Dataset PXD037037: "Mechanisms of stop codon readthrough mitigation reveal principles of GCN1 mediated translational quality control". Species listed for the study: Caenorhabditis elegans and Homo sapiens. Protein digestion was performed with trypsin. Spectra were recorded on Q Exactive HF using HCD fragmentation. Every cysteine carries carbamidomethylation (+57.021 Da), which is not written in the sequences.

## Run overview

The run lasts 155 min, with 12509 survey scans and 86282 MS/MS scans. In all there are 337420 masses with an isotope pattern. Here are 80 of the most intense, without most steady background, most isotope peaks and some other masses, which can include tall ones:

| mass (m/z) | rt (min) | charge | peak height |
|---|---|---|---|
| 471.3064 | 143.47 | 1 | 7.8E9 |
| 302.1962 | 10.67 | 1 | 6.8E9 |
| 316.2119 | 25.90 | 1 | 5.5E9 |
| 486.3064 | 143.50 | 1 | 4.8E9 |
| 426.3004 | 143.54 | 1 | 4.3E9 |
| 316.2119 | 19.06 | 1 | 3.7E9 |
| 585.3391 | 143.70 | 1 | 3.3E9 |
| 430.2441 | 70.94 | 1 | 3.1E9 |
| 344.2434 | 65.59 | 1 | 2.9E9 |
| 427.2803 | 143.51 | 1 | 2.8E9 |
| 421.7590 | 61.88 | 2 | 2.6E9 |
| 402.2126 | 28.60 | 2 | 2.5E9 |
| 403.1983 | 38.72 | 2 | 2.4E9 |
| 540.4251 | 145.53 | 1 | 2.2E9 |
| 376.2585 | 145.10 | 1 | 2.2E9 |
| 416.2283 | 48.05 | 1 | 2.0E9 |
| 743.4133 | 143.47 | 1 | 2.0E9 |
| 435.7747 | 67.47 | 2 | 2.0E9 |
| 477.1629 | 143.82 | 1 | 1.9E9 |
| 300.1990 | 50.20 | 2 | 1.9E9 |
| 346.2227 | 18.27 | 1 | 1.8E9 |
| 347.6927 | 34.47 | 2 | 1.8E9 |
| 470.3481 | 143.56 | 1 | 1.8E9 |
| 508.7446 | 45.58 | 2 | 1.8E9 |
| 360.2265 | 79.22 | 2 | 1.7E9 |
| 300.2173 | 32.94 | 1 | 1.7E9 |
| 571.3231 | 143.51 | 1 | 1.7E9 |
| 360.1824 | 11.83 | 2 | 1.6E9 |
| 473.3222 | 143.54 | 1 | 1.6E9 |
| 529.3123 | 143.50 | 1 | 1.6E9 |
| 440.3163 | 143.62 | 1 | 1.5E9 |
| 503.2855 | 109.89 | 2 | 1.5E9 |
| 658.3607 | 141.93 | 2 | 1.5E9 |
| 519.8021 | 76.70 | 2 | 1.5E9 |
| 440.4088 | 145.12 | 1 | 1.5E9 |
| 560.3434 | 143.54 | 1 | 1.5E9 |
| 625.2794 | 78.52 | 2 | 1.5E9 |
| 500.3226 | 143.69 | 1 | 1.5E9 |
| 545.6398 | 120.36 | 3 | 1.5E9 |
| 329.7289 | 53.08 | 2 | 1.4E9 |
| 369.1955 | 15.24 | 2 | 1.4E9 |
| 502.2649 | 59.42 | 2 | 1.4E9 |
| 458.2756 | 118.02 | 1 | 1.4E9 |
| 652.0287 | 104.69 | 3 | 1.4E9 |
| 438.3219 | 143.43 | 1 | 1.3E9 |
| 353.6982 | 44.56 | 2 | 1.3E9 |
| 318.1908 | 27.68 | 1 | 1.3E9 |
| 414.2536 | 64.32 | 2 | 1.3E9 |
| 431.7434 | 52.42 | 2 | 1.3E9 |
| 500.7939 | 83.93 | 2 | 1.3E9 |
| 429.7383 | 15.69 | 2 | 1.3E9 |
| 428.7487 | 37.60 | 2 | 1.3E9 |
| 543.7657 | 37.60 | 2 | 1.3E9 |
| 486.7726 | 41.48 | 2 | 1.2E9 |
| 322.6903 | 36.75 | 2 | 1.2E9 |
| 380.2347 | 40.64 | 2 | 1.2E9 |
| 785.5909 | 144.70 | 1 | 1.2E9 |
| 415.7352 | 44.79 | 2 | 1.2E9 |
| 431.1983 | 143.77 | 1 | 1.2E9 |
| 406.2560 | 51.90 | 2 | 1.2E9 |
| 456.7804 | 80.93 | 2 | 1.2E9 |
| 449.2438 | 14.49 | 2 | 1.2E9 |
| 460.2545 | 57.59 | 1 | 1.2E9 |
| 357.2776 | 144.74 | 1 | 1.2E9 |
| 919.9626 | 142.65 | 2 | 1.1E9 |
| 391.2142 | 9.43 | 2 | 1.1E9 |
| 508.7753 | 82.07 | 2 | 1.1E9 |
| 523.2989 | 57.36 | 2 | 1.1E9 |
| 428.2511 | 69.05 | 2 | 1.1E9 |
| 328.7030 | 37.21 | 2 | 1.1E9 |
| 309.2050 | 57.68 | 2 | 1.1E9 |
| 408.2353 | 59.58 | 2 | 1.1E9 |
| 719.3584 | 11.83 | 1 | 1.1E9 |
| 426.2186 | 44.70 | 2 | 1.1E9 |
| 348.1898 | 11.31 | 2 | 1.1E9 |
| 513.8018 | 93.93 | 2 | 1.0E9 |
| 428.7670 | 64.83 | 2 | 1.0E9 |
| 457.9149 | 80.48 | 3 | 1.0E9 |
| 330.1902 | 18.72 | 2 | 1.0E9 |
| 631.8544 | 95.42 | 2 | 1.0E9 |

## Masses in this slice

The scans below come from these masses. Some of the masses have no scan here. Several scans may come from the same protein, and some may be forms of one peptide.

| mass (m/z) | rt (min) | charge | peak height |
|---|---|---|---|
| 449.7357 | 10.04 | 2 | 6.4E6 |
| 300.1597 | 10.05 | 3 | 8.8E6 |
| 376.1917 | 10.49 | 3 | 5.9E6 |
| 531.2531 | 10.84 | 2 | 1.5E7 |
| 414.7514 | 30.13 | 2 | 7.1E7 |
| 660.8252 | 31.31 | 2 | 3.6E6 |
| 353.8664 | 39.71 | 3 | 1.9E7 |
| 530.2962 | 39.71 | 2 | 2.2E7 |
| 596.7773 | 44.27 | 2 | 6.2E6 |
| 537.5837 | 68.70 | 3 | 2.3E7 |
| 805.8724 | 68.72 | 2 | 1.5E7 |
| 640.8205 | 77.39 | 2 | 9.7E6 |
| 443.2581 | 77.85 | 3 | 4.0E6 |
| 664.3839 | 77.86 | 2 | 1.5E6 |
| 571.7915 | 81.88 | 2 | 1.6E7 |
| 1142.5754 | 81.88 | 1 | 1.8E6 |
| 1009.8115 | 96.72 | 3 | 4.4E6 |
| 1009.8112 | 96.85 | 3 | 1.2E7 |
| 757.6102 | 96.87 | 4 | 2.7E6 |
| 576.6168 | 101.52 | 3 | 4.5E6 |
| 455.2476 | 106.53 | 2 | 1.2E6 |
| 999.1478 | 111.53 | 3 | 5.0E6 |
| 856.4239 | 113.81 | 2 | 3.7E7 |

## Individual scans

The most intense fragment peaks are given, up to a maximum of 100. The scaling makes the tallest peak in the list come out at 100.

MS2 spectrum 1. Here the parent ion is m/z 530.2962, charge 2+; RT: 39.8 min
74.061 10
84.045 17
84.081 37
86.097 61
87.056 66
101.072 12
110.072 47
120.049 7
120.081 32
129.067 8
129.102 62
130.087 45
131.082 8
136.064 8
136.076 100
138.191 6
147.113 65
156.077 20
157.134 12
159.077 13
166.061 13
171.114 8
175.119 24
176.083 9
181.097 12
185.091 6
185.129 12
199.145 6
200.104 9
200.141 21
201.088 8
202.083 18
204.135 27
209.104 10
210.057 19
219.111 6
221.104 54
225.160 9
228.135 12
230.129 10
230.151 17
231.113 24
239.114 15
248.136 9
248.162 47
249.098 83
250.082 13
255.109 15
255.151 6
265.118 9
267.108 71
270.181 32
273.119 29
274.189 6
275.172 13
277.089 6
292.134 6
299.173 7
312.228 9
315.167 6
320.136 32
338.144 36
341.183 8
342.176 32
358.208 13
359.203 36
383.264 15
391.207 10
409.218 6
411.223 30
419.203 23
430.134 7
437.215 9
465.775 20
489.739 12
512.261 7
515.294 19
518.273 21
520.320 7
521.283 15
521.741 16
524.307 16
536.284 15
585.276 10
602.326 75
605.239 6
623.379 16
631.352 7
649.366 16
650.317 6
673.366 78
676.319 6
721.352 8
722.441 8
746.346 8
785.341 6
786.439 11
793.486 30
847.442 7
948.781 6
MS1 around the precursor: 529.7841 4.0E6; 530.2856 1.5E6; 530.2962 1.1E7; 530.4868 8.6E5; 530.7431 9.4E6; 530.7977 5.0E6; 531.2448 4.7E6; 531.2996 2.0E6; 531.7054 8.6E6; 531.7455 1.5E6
Identified fragments:
147.113	y1
248.162	y2
411.223	y3
524.307	y4
623.379	y5
722.441	y6
793.486	y7
465.775	y8(2+)
267.108	b2
338.144	b3
437.215	b4
219.111	b4(2+)
536.284	b5
649.366	b6
129.102	y1-H2O
130.087	y1-NH3
230.151	y2-H2O
249.098	b2-H2O
320.136	b3-H2O
419.203	b4-H2O
518.273	b5-H2O
631.352	b6-H2O
239.114	a2
409.218	a4
521.283	p-H2O(2+)
171.114	internal AV
199.145	internal VV
209.104	internal HA
265.118	internal YT
270.181	internal AVV
312.228	internal VVL
383.264	internal AVVL
74.061	immonium T
84.045	immonium E-H2O
84.081	immonium K-NH3
86.097	immonium L/I
110.072	immonium H
136.076	immonium Y
Top hit: EHAVVLYTK
Estimated confidence: secure, 99%

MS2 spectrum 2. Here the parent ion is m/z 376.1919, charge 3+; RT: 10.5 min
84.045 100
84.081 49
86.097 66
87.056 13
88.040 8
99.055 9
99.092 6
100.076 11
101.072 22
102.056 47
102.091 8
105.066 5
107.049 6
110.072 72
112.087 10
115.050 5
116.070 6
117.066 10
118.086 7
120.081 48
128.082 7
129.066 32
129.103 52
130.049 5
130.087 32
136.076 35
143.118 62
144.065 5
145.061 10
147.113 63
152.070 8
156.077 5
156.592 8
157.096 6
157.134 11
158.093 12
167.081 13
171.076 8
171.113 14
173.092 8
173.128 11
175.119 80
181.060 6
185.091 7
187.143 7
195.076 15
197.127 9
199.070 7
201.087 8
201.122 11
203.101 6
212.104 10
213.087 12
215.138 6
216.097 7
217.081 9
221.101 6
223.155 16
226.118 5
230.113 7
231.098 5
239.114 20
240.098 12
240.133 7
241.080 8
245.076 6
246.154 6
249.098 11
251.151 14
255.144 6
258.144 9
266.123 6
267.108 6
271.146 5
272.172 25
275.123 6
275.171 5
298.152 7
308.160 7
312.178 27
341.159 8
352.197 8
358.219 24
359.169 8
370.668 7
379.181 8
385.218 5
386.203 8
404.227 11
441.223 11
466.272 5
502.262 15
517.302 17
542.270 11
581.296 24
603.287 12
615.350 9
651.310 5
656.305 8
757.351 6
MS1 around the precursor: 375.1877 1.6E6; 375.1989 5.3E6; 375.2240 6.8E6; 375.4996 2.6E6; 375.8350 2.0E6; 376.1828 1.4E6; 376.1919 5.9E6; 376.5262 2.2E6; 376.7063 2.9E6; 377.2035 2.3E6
Identified fragments:
175.119	y1
312.178	y2
156.592	y2(2+)
441.223	y3
542.270	y4
656.305	y5
757.351	y6
379.181	y6(2+)
158.093	y1-NH3
370.668	y6-NH3(2+)
239.114	b2-H2O
240.098	b2-NH3
352.197	b3-H2O
101.072	a1
84.045	immonium E-H2O
86.097	immonium L/I
87.056	immonium N
102.056	immonium E
110.072	immonium H
112.087	immonium R-NH3
Top hit: QQITNTEHR
Estimated confidence: secure, 99%

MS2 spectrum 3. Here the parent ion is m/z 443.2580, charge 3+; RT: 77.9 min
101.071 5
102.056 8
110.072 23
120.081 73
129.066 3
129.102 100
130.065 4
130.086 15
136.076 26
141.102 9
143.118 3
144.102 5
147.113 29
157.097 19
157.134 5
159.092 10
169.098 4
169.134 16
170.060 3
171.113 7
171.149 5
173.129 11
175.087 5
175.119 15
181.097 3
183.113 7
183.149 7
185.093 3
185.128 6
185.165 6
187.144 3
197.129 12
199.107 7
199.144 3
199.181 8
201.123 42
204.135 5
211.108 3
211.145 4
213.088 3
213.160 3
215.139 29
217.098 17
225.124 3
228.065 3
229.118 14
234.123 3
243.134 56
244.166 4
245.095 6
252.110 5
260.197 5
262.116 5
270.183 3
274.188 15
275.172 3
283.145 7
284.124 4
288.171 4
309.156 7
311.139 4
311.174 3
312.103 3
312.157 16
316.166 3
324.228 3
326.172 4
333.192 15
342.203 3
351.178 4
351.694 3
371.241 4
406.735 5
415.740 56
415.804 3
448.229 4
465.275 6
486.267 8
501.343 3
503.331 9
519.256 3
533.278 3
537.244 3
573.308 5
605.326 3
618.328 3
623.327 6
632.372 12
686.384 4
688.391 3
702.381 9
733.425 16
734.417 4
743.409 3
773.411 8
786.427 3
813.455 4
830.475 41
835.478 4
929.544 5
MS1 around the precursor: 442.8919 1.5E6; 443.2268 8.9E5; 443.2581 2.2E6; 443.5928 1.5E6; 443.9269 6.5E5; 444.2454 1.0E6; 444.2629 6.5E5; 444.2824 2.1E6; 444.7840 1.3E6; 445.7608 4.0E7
Identified fragments:
147.113	y1
503.331	y4
632.372	y5
733.425	y6
830.475	y7
415.740	y7(2+)
929.544	y8
465.275	y8(2+)
157.097	b2
270.183	b3
130.086	y1-NH3
813.455	y7-NH3
406.735	y7-H2O(2+)
129.102	a2
326.172	internal EVP
342.203	internal VLE
486.267	internal ESIR
102.056	immonium E
Top hit: GVLEVPTESIRK
Estimated confidence: secure, 98%

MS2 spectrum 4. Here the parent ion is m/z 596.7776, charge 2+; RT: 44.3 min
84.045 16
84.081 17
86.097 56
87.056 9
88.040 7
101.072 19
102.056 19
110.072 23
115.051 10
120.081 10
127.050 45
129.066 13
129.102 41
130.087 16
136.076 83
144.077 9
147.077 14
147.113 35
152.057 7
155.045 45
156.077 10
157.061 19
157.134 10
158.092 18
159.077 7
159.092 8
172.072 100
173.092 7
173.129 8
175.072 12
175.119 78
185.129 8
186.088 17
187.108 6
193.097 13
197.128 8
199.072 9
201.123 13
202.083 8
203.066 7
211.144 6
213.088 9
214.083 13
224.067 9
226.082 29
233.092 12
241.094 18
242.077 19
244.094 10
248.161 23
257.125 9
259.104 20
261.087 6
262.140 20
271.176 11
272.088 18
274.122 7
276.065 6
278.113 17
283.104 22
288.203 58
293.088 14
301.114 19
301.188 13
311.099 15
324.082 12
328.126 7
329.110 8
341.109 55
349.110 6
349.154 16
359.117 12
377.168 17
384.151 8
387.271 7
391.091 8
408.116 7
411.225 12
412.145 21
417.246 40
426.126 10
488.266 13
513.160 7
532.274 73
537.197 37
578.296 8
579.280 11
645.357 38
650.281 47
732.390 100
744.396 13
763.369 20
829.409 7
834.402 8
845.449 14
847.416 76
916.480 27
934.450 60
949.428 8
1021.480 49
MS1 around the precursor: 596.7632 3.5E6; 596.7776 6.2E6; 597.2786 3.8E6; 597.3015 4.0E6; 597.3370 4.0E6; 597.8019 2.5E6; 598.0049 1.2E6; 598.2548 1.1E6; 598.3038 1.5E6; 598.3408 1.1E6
Identified fragments:
175.119	y1
288.203	y2
417.246	y3
532.274	y4
645.357	y5
732.390	y6
847.416	y7
934.450	y8
1021.480	y9
172.072	b2
259.104	b3
158.092	y1-NH3
271.176	y2-NH3
829.409	y7-H2O
155.045	b2-NH3
241.094	b3-H2O
242.077	b3-NH3
328.126	b4-H2O
329.110	b4-NH3
144.077	a2
147.077	internal SS-CO
157.061	internal SS-H2O
173.129	internal SI-CO
175.072	internal SS
201.123	internal SI
202.083	internal NS
203.066	internal SD
84.045	immonium E-H2O
86.097	immonium L/I
87.056	immonium N
88.040	immonium D
102.056	immonium E
Top hit: GNSSDSIDEIR
Estimated confidence: secure, 99%
Apparently also in the isolation window: ENDAILCDDK (2+), giving y1 147.113, b2 244.094, y2 262.140, b3 359.117, y3 377.168, y4 537.197, y5 650.281, y6 763.369, y7 834.402, y8 949.428

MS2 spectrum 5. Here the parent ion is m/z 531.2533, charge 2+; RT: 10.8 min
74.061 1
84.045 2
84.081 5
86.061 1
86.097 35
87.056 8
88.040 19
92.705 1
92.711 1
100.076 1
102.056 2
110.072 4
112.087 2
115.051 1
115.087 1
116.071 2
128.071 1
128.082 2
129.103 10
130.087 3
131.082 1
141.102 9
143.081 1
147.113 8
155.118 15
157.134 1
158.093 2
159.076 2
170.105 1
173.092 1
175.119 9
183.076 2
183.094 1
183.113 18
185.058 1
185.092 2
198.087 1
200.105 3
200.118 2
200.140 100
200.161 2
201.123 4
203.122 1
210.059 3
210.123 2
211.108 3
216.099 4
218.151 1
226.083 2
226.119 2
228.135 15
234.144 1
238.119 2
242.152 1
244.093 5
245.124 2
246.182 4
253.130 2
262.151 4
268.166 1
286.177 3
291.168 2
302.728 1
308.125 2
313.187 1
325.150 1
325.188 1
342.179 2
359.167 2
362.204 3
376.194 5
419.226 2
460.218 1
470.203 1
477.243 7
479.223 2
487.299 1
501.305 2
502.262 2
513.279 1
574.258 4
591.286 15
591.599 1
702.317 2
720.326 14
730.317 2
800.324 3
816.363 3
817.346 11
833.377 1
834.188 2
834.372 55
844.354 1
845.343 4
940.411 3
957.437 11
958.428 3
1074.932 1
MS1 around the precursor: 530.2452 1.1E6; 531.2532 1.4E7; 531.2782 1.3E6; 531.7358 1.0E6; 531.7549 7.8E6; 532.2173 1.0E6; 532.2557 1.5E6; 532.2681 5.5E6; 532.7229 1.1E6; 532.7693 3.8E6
Identified fragments:
175.119	y1
262.151	y2
376.194	y3
477.243	y4
591.286	y5
720.326	y6
834.372	y7
228.135	b2
342.179	b3
158.093	y1-NH3
245.124	y2-NH3
359.167	y3-NH3
460.218	y4-NH3
574.258	y5-NH3
702.317	y6-H2O
816.363	y7-H2O
817.346	y7-NH3
210.123	b2-H2O
211.108	b2-NH3
325.150	b3-NH3
87.056	a1
200.140	a2
198.087	internal NT-H2O
216.099	internal NT
226.083	internal NE-H2O
244.093	internal NE
74.061	immonium T
84.045	immonium E-H2O
86.097	immonium L/I
102.056	immonium E
112.087	immonium R-NH3
Top hit: NINENTNSR
Estimated confidence: secure, 99%

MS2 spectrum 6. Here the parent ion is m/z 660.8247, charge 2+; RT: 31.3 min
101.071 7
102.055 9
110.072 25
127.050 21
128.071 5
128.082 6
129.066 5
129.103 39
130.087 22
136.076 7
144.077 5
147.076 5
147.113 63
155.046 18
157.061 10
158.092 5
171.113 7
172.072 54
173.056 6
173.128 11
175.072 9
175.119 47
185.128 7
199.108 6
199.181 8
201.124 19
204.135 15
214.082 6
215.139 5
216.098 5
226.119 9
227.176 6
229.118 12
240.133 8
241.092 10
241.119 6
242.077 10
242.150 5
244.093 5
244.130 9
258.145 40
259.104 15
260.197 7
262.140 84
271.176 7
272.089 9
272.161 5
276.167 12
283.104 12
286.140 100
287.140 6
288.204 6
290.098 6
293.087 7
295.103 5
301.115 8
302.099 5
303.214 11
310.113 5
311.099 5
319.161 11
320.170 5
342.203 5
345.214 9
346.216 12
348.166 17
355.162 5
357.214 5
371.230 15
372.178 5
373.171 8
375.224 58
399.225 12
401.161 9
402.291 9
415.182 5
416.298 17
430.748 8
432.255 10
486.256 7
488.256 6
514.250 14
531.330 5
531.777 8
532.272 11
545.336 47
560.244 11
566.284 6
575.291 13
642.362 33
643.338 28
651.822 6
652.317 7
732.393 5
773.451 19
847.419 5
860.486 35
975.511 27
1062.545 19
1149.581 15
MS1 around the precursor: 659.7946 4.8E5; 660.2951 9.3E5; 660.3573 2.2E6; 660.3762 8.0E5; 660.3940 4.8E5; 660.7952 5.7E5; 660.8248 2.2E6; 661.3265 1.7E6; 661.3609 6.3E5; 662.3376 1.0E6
Compared with scan 4, the neutral mass is about 128.09 Da heavier. Recurring here: scan 4's b2 and b3. Moved by the same mass: that scan's y1 to 303.214 (y2 here), y2 to 416.298 (y3 here), y3 to 545.336 (y4 here), y5 to 773.451 (y6 here), y6 to 860.486 (y7 here).
Identified fragments:
147.113	y1
303.214	y2
416.298	y3
545.336	y4
773.451	y6
860.486	y7
430.748	y7(2+)
975.511	y8
488.256	y8(2+)
1062.545	y9
531.777	y9(2+)
1149.581	y10
575.291	y10(2+)
172.072	b2
259.104	b3
129.103	y1-H2O
130.087	y1-NH3
642.362	y5-H2O
643.338	y5-NH3
566.284	y10-H2O(2+)
155.046	b2-NH3
241.092	b3-H2O
242.077	b3-NH3
144.077	a2
651.822	p-H2O(2+)
652.317	p-NH3(2+)
272.089	internal SSD-H2O
290.098	internal SSD
102.055	immonium E
Top hit: GNSSDSIDEIRK
Estimated confidence: secure, 99%

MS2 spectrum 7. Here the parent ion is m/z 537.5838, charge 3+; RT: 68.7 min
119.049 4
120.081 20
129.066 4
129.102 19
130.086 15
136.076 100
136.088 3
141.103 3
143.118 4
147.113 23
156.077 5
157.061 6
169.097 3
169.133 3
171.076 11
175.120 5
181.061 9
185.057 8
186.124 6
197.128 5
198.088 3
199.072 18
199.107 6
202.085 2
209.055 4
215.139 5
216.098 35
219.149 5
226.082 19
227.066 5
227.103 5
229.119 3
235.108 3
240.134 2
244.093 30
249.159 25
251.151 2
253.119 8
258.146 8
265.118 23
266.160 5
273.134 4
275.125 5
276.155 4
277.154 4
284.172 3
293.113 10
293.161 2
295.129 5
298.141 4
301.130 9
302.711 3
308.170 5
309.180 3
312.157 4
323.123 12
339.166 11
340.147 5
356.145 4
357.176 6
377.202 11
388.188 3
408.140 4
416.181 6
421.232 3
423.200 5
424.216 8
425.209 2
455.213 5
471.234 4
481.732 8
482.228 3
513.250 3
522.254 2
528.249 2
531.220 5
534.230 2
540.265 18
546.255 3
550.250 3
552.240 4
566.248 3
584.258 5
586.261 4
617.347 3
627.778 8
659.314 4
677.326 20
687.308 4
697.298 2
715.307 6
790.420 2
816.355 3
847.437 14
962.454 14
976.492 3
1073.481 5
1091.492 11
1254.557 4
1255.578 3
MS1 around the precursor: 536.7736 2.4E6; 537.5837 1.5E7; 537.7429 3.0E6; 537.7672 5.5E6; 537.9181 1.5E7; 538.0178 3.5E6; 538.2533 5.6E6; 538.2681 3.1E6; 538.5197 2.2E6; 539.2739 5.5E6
Identified fragments:
147.113	y1
276.155	y2
377.202	y3
540.265	y4
677.326	y5
339.166	y5(2+)
790.420	y6
847.437	y7
424.216	y7(2+)
962.454	y8
481.732	y8(2+)
1091.492	y9
546.255	y9(2+)
1254.557	y10
627.778	y10(2+)
244.093	b2
357.176	b3
129.102	y1-H2O
130.086	y1-NH3
258.146	y2-H2O
522.254	y4-H2O
659.314	y5-H2O
1073.481	y9-H2O
226.082	b2-H2O
227.066	b2-NH3
340.147	b3-NH3
216.098	a2
249.159	internal LY-CO
251.151	internal IH
265.118	internal YT
273.134	internal HY-CO
277.154	internal LY
293.113	internal YE
301.130	internal HY
308.170	internal GIH
408.140	internal YED
423.200	internal DGIH
471.234	internal GIHY
531.220	internal HYTE
136.076	immonium Y
Top hit: NELYEDGIHYTEK
Estimated confidence: secure, 99%

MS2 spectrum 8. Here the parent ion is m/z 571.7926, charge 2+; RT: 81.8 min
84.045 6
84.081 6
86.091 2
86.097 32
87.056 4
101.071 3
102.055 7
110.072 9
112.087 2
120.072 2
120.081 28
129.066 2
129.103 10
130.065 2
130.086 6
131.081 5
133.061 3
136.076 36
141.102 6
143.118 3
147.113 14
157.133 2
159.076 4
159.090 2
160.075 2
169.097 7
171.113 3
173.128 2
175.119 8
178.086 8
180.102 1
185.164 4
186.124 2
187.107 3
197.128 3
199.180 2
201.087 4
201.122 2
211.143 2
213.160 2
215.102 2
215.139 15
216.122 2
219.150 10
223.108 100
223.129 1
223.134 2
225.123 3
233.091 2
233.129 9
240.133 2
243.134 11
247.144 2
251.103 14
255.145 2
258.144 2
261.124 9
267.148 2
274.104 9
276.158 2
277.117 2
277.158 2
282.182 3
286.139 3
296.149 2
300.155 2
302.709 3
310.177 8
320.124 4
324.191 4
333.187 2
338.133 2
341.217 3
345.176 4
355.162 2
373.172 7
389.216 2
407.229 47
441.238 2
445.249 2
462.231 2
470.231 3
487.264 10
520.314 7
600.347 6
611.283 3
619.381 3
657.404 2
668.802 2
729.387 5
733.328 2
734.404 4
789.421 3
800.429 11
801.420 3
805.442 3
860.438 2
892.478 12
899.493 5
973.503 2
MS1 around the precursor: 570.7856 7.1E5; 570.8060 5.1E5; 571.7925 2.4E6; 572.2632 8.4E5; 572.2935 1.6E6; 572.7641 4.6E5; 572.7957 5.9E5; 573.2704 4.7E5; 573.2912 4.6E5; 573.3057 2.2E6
Identified fragments:
147.113	y1
310.177	y2
407.229	y3
520.314	y4
619.381	y5
734.404	y6
805.442	y7
892.478	y8
251.103	b2
338.133	b3
129.103	y1-H2O
130.086	y1-NH3
389.216	y3-H2O
233.091	b2-H2O
320.124	b3-H2O
223.108	a2
131.081	internal SA-CO
159.076	internal SA
185.164	internal VL-CO
187.107	internal DV-CO
211.143	internal LP
213.160	internal VL
215.102	internal DV
233.129	internal PY-CO
261.124	internal PY
274.104	internal SAD
286.139	internal ADV
373.172	internal SADV
84.081	immonium K-NH3
86.097	immonium L/I
136.076	immonium Y
Top hit: SYSADVLPYK
Estimated confidence: secure, 99%

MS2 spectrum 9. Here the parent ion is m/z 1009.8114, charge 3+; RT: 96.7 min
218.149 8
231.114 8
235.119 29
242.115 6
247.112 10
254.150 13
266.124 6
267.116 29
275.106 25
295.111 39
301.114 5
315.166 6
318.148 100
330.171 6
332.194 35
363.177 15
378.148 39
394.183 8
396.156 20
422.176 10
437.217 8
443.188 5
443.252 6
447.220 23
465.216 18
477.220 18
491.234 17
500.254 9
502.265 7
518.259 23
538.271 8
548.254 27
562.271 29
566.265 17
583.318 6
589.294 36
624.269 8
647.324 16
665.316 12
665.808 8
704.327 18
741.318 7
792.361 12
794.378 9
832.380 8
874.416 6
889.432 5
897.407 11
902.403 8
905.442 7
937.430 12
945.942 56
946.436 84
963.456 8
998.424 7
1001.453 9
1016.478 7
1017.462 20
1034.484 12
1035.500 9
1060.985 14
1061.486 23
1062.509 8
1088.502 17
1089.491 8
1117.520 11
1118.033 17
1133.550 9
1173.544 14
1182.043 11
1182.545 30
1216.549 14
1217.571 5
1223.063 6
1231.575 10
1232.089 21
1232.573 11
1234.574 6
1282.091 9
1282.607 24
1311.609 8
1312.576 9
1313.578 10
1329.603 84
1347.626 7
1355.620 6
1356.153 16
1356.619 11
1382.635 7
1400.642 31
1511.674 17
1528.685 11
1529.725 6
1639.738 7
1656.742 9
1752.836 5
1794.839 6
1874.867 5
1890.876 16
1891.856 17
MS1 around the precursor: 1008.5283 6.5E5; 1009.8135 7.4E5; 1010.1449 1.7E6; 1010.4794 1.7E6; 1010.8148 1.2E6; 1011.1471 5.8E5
Identified fragments:
218.149	y2
332.194	y3
447.220	y4
518.259	y5
589.294	y6
704.327	y7
832.380	y8
946.436	y9
1017.462	y10
1088.502	y11
1216.549	y13
1329.603	y14
665.316	y14(2+)
1400.642	y15
1528.685	y16
1656.742	y17
897.407	y18(2+)
1890.876	y19
945.942	y19(2+)
1060.985	y21(2+)
1117.520	y22(2+)
1182.043	y23(2+)
1231.575	y24(2+)
1282.091	y25(2+)
1355.620	y26(2+)
318.148	b3
465.216	b4
566.265	b5
794.378	b7
315.166	y3-NH3
500.254	y5-H2O
1311.609	y14-H2O
1312.576	y14-NH3
1382.635	y15-H2O
1511.674	y16-NH3
1639.738	y17-NH3
937.430	y19-NH3(2+)
1001.453	y20-H2O(2+)
1173.544	y23-NH3(2+)
1223.063	y24-NH3(2+)
254.150	b3-CH4SO
502.265	b5-CH4SO
548.254	b5-H2O
647.324	b6-H2O
889.432	b8-H2O
1794.839	b16-NH3
1282.607	b25-NH3(2+)
538.271	a5
235.119	internal PH
242.115	internal AP[+15.9949]G
247.112	internal VM[+15.9949]
266.124	internal HQ
267.116	internal M[+15.9949]F-CO
295.111	internal M[+15.9949]F
301.114	internal ADN
363.177	internal PHQ
378.148	internal M[+15.9949]FT-H2O
394.183	internal HQQ
396.156	internal M[+15.9949]FT
443.252	internal TVEI
491.234	internal PHQQ
562.271	internal PHQQA
1061.486	y21(2+) 13C
1313.578	y14-NH3 13C
Top hit: AVM[+15.9949]FTVEITEPHQQAP[+15.9949]GAAANQDAADNAK
Estimated confidence: favoured, 75%

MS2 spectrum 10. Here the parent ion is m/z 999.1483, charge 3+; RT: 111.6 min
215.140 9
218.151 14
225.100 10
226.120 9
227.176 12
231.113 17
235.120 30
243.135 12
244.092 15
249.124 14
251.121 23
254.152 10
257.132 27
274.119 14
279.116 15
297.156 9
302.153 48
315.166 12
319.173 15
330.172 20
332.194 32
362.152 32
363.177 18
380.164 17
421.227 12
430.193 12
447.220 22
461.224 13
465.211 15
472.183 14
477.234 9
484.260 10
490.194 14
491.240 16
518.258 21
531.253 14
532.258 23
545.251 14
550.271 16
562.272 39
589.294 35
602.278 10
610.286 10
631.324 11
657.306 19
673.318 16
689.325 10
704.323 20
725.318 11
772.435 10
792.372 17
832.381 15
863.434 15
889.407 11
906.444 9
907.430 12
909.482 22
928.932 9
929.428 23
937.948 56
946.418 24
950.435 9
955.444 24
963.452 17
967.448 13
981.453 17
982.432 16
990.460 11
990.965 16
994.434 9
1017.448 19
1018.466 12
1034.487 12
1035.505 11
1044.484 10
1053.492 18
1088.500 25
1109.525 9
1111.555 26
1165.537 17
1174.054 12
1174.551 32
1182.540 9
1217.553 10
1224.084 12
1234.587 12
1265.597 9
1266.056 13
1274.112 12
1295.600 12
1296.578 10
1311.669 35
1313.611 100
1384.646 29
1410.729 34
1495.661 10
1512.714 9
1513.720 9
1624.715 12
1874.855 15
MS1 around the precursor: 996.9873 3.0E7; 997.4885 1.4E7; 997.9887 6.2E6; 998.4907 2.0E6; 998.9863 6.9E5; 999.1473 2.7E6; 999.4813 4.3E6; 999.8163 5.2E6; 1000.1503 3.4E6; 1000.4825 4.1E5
Identified fragments:
218.151	y2
332.194	y3
447.220	y4
518.258	y5
589.294	y6
704.323	y7
832.381	y8
946.418	y9
1088.500	y11
1313.611	y14
657.306	y14(2+)
1384.646	y15
1512.714	y16
889.407	y18(2+)
937.948	y19(2+)
1109.525	y22(2+)
1174.054	y23(2+)
1274.112	y25(2+)
302.153	b3
550.271	b5
315.166	y3-NH3
430.193	y4-NH3
251.121	y5-NH3(2+)
1295.600	y14-H2O
1296.578	y14-NH3
928.932	y19-H2O(2+)
929.428	y19-NH3(2+)
1044.484	y21-NH3(2+)
1165.537	y23-NH3(2+)
1265.597	y25-NH3(2+)
532.258	b5-H2O
631.324	b6-H2O
215.140	internal IT
226.120	internal APG
231.113	internal FT-H2O
235.120	internal PH
243.135	internal EI
244.092	internal QD
249.124	internal FT
279.116	internal MF
297.156	internal QAP
362.152	internal MFT-H2O
363.177	internal PHQ
380.164	internal MFT
465.211	internal TEPH
477.234	internal FTVE
491.240	internal PHQQ
562.272	internal PHQQA
1174.551	y23(2+) 13C
1513.720	y16 13C
Top hit: AVMFTVEITEPHQQAPGAAANQDAADNAK
Estimated confidence: secure, 99%

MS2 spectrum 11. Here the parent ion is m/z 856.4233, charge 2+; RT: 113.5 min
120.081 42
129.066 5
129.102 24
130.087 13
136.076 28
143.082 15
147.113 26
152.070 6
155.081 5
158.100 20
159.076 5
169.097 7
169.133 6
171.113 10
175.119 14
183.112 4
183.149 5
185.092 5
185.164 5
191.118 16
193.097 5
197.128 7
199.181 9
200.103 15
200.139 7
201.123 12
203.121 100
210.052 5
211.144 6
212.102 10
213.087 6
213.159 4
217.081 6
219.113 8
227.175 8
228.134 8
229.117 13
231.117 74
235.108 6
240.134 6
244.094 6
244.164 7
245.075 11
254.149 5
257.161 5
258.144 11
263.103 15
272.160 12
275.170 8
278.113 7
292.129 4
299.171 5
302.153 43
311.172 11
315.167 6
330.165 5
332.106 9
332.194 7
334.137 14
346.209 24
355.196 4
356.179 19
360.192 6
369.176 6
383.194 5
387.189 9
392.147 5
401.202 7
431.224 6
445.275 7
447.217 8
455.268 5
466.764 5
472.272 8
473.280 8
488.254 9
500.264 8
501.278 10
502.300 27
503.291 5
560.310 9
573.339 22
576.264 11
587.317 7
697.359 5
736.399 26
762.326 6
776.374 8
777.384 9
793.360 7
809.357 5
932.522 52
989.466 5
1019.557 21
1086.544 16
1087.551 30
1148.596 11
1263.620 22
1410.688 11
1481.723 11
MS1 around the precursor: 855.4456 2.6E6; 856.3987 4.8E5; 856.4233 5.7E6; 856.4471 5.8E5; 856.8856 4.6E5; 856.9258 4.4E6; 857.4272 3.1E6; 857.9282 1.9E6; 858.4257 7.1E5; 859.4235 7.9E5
Identified fragments:
147.113	y1
275.170	y2
346.209	y3
445.275	y4
502.300	y5
573.339	y6
736.399	y7
932.522	y9
466.764	y9(2+)
1019.557	y10
1148.596	y11
1263.620	y12
1410.688	y13
1481.723	y14
231.117	b2
302.153	b3
129.102	y1-H2O
130.087	y1-NH3
257.161	y2-H2O
258.144	y2-NH3
501.278	y10-H2O(2+)
203.121	a2
129.066	internal AG
169.133	internal PV-CO
171.113	internal VA
185.092	internal SP
191.118	internal AF-CO
197.128	internal PV
200.103	internal AQ
217.081	internal ES
219.113	internal AF
228.134	internal AGV
235.108	internal YA
245.075	internal DE
263.103	internal FD
292.129	internal YAG
299.171	internal VAQ
332.106	internal DES
360.192	internal PVY
392.147	internal FDE
488.254	internal PVYAG
587.317	internal PVYAGV
120.081	immonium F
136.076	immonium Y
Top hit: MVAFDESPVYAGVAQK
Estimated confidence: secure, 99%

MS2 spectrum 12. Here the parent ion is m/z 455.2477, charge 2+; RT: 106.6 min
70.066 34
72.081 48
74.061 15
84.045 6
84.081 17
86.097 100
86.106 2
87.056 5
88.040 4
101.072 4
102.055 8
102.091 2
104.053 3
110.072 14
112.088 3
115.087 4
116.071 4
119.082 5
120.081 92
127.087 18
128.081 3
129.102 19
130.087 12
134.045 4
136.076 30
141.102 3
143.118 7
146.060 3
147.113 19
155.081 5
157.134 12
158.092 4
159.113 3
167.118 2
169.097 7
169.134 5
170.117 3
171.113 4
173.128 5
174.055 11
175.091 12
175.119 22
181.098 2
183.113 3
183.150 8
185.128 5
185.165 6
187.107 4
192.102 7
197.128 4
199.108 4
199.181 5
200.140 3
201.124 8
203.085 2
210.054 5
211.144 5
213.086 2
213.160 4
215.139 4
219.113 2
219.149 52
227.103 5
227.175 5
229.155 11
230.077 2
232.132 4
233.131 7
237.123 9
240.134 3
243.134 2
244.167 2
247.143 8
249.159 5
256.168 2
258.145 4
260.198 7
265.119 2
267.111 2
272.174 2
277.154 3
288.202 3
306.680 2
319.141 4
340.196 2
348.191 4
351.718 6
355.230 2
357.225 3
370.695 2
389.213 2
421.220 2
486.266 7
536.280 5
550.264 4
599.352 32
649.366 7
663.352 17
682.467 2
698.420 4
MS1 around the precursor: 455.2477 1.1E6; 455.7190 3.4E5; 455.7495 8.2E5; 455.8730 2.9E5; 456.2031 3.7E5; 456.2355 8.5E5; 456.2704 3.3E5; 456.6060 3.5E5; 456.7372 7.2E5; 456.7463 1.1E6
Identified fragments:
175.119	y1
421.220	y3
550.264	y4
663.352	y5
247.143	b2
158.092	y1-NH3
357.225	y3-CH4SO
486.266	y4-CH4SO
599.352	y5-CH4SO
698.420	y6-CH4SO
219.149	a2
72.081	immonium V
84.045	immonium E-H2O
86.097	immonium L/I
102.055	immonium E
104.053	immonium M
112.088	immonium R-NH3
120.081	immonium F
Top hit: FVLEM[+15.9949]VR
Estimated confidence: probable, 95%

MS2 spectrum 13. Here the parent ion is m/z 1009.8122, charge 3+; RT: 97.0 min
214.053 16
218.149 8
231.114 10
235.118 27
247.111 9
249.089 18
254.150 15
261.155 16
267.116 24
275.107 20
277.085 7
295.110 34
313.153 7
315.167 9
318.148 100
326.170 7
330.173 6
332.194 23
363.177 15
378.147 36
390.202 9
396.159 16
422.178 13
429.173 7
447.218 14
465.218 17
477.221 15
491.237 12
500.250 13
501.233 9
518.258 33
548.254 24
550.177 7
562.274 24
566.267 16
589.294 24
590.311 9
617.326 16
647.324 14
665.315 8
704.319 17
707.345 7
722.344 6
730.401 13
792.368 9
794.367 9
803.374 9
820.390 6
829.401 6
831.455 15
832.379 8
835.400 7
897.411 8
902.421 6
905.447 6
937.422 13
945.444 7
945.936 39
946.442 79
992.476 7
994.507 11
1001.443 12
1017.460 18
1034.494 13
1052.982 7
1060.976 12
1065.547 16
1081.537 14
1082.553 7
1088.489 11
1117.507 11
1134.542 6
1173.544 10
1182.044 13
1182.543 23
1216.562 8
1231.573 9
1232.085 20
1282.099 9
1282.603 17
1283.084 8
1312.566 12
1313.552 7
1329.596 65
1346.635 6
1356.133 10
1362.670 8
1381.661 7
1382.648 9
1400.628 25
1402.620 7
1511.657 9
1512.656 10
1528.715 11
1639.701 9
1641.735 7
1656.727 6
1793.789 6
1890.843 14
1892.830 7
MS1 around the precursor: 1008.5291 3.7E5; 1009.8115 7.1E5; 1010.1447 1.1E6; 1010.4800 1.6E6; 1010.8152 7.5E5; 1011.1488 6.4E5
Against scan 10, this peptide measures about 31.99 Da heavier. The peaks in common include that scan's y2, y3, y4, y5, y6, y7, y8 and y11.
Identified fragments:
218.149	y2
332.194	y3
447.218	y4
518.258	y5
589.294	y6
704.319	y7
832.379	y8
1017.460	y10
1088.489	y11
1216.562	y13
1329.596	y14
665.315	y14(2+)
1400.628	y15
1528.715	y16
1656.727	y17
1793.789	y18
897.411	y18(2+)
1890.843	y19
945.936	y19(2+)
1060.976	y21(2+)
1117.507	y22(2+)
1182.044	y23(2+)
1231.573	y24(2+)
1282.099	y25(2+)
318.148	b3
465.218	b4
566.267	b5
794.367	b7
315.167	y3-NH3
500.250	y5-H2O
501.233	y5-NH3
1312.566	y14-NH3
1382.648	y15-H2O
1511.657	y16-NH3
1639.701	y17-NH3
937.422	y19-NH3(2+)
1001.443	y20-H2O(2+)
1173.544	y23-NH3(2+)
1346.635	y26-H2O(2+)
254.150	b3-CH4SO
548.254	b5-H2O
647.324	b6-H2O
1282.603	b25-NH3(2+)
235.118	internal PH
247.111	internal VM[+15.9949]
267.116	internal M[+15.9949]F-CO
295.110	internal M[+15.9949]F
363.177	internal PHQ
378.147	internal M[+15.9949]FT-H2O
396.159	internal M[+15.9949]FT
429.173	internal ANQD
491.237	internal PHQQ
562.274	internal PHQQA
946.442	y19(2+) 13C
1182.543	y23(2+) 13C
1232.085	y24(2+) 13C
1512.656	y16-NH3 13C
Top hit: AVM[+15.9949]FTVEITEPHQQAP[+15.9949]GAAANQDAADNAK
Estimated confidence: probable, 90%

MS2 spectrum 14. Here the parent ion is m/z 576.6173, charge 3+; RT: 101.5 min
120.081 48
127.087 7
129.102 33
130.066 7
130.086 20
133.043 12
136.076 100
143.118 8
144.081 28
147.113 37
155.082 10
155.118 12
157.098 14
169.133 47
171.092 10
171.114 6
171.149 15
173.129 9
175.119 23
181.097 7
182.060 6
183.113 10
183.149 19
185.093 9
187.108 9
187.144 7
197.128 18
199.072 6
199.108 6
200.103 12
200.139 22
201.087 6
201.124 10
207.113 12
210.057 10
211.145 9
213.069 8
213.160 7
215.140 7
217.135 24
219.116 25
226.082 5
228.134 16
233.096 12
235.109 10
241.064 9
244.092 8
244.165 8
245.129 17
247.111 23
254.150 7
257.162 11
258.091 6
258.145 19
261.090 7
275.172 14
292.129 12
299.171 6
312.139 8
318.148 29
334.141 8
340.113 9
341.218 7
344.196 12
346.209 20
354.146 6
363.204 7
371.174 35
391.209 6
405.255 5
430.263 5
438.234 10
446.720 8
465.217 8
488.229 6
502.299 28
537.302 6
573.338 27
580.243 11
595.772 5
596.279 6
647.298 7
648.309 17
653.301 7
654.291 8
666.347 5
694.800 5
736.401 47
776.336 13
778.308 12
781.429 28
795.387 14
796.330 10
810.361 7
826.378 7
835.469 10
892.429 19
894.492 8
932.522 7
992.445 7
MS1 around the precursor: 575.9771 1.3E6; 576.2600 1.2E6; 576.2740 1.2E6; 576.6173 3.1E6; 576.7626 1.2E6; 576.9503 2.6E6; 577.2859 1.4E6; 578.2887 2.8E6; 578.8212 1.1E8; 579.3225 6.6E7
Compared with scan 11, the neutral mass is about 16.00 Da heavier. Recurring here: scan 11's y1, y2, y3, y5, y6, y7 and y9. Moved by the same mass: scan 11's b2 to 247.111, b3 to 318.148.
Identified fragments:
147.113	y1
275.172	y2
346.209	y3
502.299	y5
573.338	y6
736.401	y7
835.469	y8
932.522	y9
247.111	b2
318.148	b3
465.217	b4
580.243	b5
992.445	b9
129.102	y1-H2O
130.086	y1-NH3
257.162	y2-H2O
258.145	y2-NH3
183.113	b2-CH4SO
254.150	b3-CH4SO
778.308	b7-H2O
219.116	a2
228.134	internal AGV
292.129	internal YAG
299.171	internal VAQ
334.141	internal AFD
120.081	immonium F
136.076	immonium Y
Top hit: M[+15.9949]VAFDESPVYAGVAQK
Estimated confidence: secure, 99%

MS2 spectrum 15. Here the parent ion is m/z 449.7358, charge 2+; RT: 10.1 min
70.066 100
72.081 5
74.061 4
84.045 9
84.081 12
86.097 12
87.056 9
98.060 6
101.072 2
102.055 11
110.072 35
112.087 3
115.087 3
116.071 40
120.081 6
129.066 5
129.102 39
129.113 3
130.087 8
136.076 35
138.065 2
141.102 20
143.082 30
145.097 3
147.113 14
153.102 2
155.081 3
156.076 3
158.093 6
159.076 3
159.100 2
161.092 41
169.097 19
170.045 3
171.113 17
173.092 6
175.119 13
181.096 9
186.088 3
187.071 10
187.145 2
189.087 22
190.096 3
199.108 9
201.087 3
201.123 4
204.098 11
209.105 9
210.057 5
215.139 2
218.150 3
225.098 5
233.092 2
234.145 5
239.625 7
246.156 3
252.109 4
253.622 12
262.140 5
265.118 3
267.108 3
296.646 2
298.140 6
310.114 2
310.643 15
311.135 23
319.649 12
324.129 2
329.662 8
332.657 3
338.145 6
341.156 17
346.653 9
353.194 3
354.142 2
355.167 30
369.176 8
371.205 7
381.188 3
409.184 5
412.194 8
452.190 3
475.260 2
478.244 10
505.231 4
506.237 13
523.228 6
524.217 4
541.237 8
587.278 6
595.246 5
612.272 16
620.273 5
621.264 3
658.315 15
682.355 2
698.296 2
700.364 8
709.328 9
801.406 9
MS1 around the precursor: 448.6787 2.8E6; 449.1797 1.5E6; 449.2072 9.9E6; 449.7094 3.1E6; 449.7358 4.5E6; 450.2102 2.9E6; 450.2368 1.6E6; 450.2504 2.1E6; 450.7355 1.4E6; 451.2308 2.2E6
Identified fragments:
147.113	y1
234.145	y2
371.205	y3
587.278	y5
700.364	y6
801.406	y7
199.108	b2
129.102	y1-H2O
130.087	y1-NH3
353.194	y3-H2O
682.355	y6-H2O
181.096	b2-H2O
171.113	a2
354.142	internal SEH
70.066	immonium P
74.061	immonium T
84.045	immonium E-H2O
84.081	immonium K-NH3
86.097	immonium L/I
102.055	immonium E
110.072	immonium H
Top hit: PTLSEHSK
Estimated confidence: probable, 85%

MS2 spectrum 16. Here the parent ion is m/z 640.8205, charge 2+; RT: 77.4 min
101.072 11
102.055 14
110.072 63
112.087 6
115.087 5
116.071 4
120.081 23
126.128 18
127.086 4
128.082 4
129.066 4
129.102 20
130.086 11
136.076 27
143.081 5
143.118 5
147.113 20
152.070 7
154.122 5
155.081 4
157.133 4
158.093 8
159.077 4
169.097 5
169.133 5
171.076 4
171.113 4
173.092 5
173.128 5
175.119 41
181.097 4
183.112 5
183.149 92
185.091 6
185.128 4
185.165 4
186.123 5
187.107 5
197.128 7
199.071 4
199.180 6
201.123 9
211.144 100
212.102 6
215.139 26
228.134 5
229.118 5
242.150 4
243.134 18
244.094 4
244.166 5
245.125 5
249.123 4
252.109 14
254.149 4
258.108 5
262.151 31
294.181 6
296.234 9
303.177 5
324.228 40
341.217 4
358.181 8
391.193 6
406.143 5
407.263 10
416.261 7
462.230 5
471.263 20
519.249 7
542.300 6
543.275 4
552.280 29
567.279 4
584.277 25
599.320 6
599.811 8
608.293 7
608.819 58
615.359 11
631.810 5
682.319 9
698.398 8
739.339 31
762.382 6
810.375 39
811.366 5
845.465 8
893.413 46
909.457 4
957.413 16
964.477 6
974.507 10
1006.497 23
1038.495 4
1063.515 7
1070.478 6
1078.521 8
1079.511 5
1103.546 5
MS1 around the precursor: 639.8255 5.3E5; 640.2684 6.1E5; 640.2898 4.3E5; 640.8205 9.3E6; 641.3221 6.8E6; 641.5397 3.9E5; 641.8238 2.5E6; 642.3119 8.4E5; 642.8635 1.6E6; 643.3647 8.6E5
Identified fragments:
175.119	y1
303.177	y2
416.261	y3
615.359	y5
909.457	y7
1038.495	y8
584.277	y9(2+)
243.134	b2
519.249	b4
158.093	y1-NH3
698.398	y6-CH4SO
845.465	y7-CH4SO
974.507	y8-CH4SO
1103.546	y9-CH4SO
552.280	y9-CH4SO(2+)
215.139	a2
608.819	p-CH4SO(2+)
631.810	p-H2O(2+)
101.072	immonium Q
102.055	immonium E
112.087	immonium R-NH3
120.081	immonium F
Top hit: LEEFM[+15.9949]AQLQR
Estimated confidence: probable, 90%

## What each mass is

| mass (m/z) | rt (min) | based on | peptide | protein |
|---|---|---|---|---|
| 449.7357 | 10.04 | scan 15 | PTLSEHSK | glrx-22 |
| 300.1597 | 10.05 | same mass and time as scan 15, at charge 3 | PTLSEHSK | glrx-22 |
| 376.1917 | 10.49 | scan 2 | QQITNTEHR | eat-3 |
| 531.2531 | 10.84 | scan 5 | NINENTNSR | sel-9 |
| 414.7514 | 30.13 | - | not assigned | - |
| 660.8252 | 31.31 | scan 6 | GNSSDSIDEIRK | eat-3 |
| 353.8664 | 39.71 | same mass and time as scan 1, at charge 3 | EHAVVLYTK | glrx-22 |
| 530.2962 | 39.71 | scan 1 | EHAVVLYTK | glrx-22 |
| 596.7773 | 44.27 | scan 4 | GNSSDSIDEIR | eat-3 |
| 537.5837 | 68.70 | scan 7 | NELYEDGIHYTEK | glrx-22 |
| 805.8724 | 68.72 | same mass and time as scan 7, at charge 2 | NELYEDGIHYTEK | glrx-22 |
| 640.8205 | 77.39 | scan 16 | LEEFM[+15.9949]AQLQR | eat-3 |
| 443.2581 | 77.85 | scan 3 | GVLEVPTESIRK | eat-3 |
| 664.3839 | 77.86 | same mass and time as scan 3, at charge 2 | GVLEVPTESIRK | eat-3 |
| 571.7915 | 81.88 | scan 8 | SYSADVLPYK | cisd-3.2 |
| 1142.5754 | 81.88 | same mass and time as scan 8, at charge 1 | SYSADVLPYK | cisd-3.2 |
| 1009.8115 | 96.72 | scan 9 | AVM[+15.9949]FTVEITEPHQQAP[+15.9949]GAAANQDAADNAK (uncertain) | sel-9, if the peptide is right |
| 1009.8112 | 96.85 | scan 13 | AVM[+15.9949]FTVEITEPHQQAP[+15.9949]GAAANQDAADNAK | sel-9 |
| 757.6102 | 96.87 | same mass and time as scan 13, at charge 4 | AVM[+15.9949]FTVEITEPHQQAP[+15.9949]GAAANQDAADNAK | sel-9 |
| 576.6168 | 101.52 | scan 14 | M[+15.9949]VAFDESPVYAGVAQK | cisd-3.2 |
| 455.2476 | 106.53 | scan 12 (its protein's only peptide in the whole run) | FVLEM[+15.9949]VR | K12H4.3 (rests on one peptide) |
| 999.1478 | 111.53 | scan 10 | AVMFTVEITEPHQQAPGAAANQDAADNAK | sel-9 |
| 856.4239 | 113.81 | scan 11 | MVAFDESPVYAGVAQK | cisd-3.2 |

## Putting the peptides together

- Scans 1, 7 and 15: 3 peptides of Glutaredoxin domain-containing protein (glrx-22, Q3Y400). These scans cover residues 11-18, 26-34 and 45-57 of its 131 residues.
- Scans 2, 3, 4, 6 and 16: 5 peptides of Dynamin-like GTPase OPA1, mitochondrial (eat-3, Q18965). These scans cover residues 505-516, 826-837, 899-907 and 952-961 of its 964 residues.
- Scans 5, 10 and 13: 2 peptides of Suppressor/enhancer of lin-12 protein 9 (sel-9, O17528). These scans cover residues 103-131 and 162-170 of its 203 residues. Scan 9 may belong here too.
- Scans 8, 11 and 14: 2 peptides of Iron-binding zinc finger CDGSH type domain-containing protein (cisd-3.2, Q9BKQ9). These scans cover residues 30-39 and 130-145 of its 156 residues.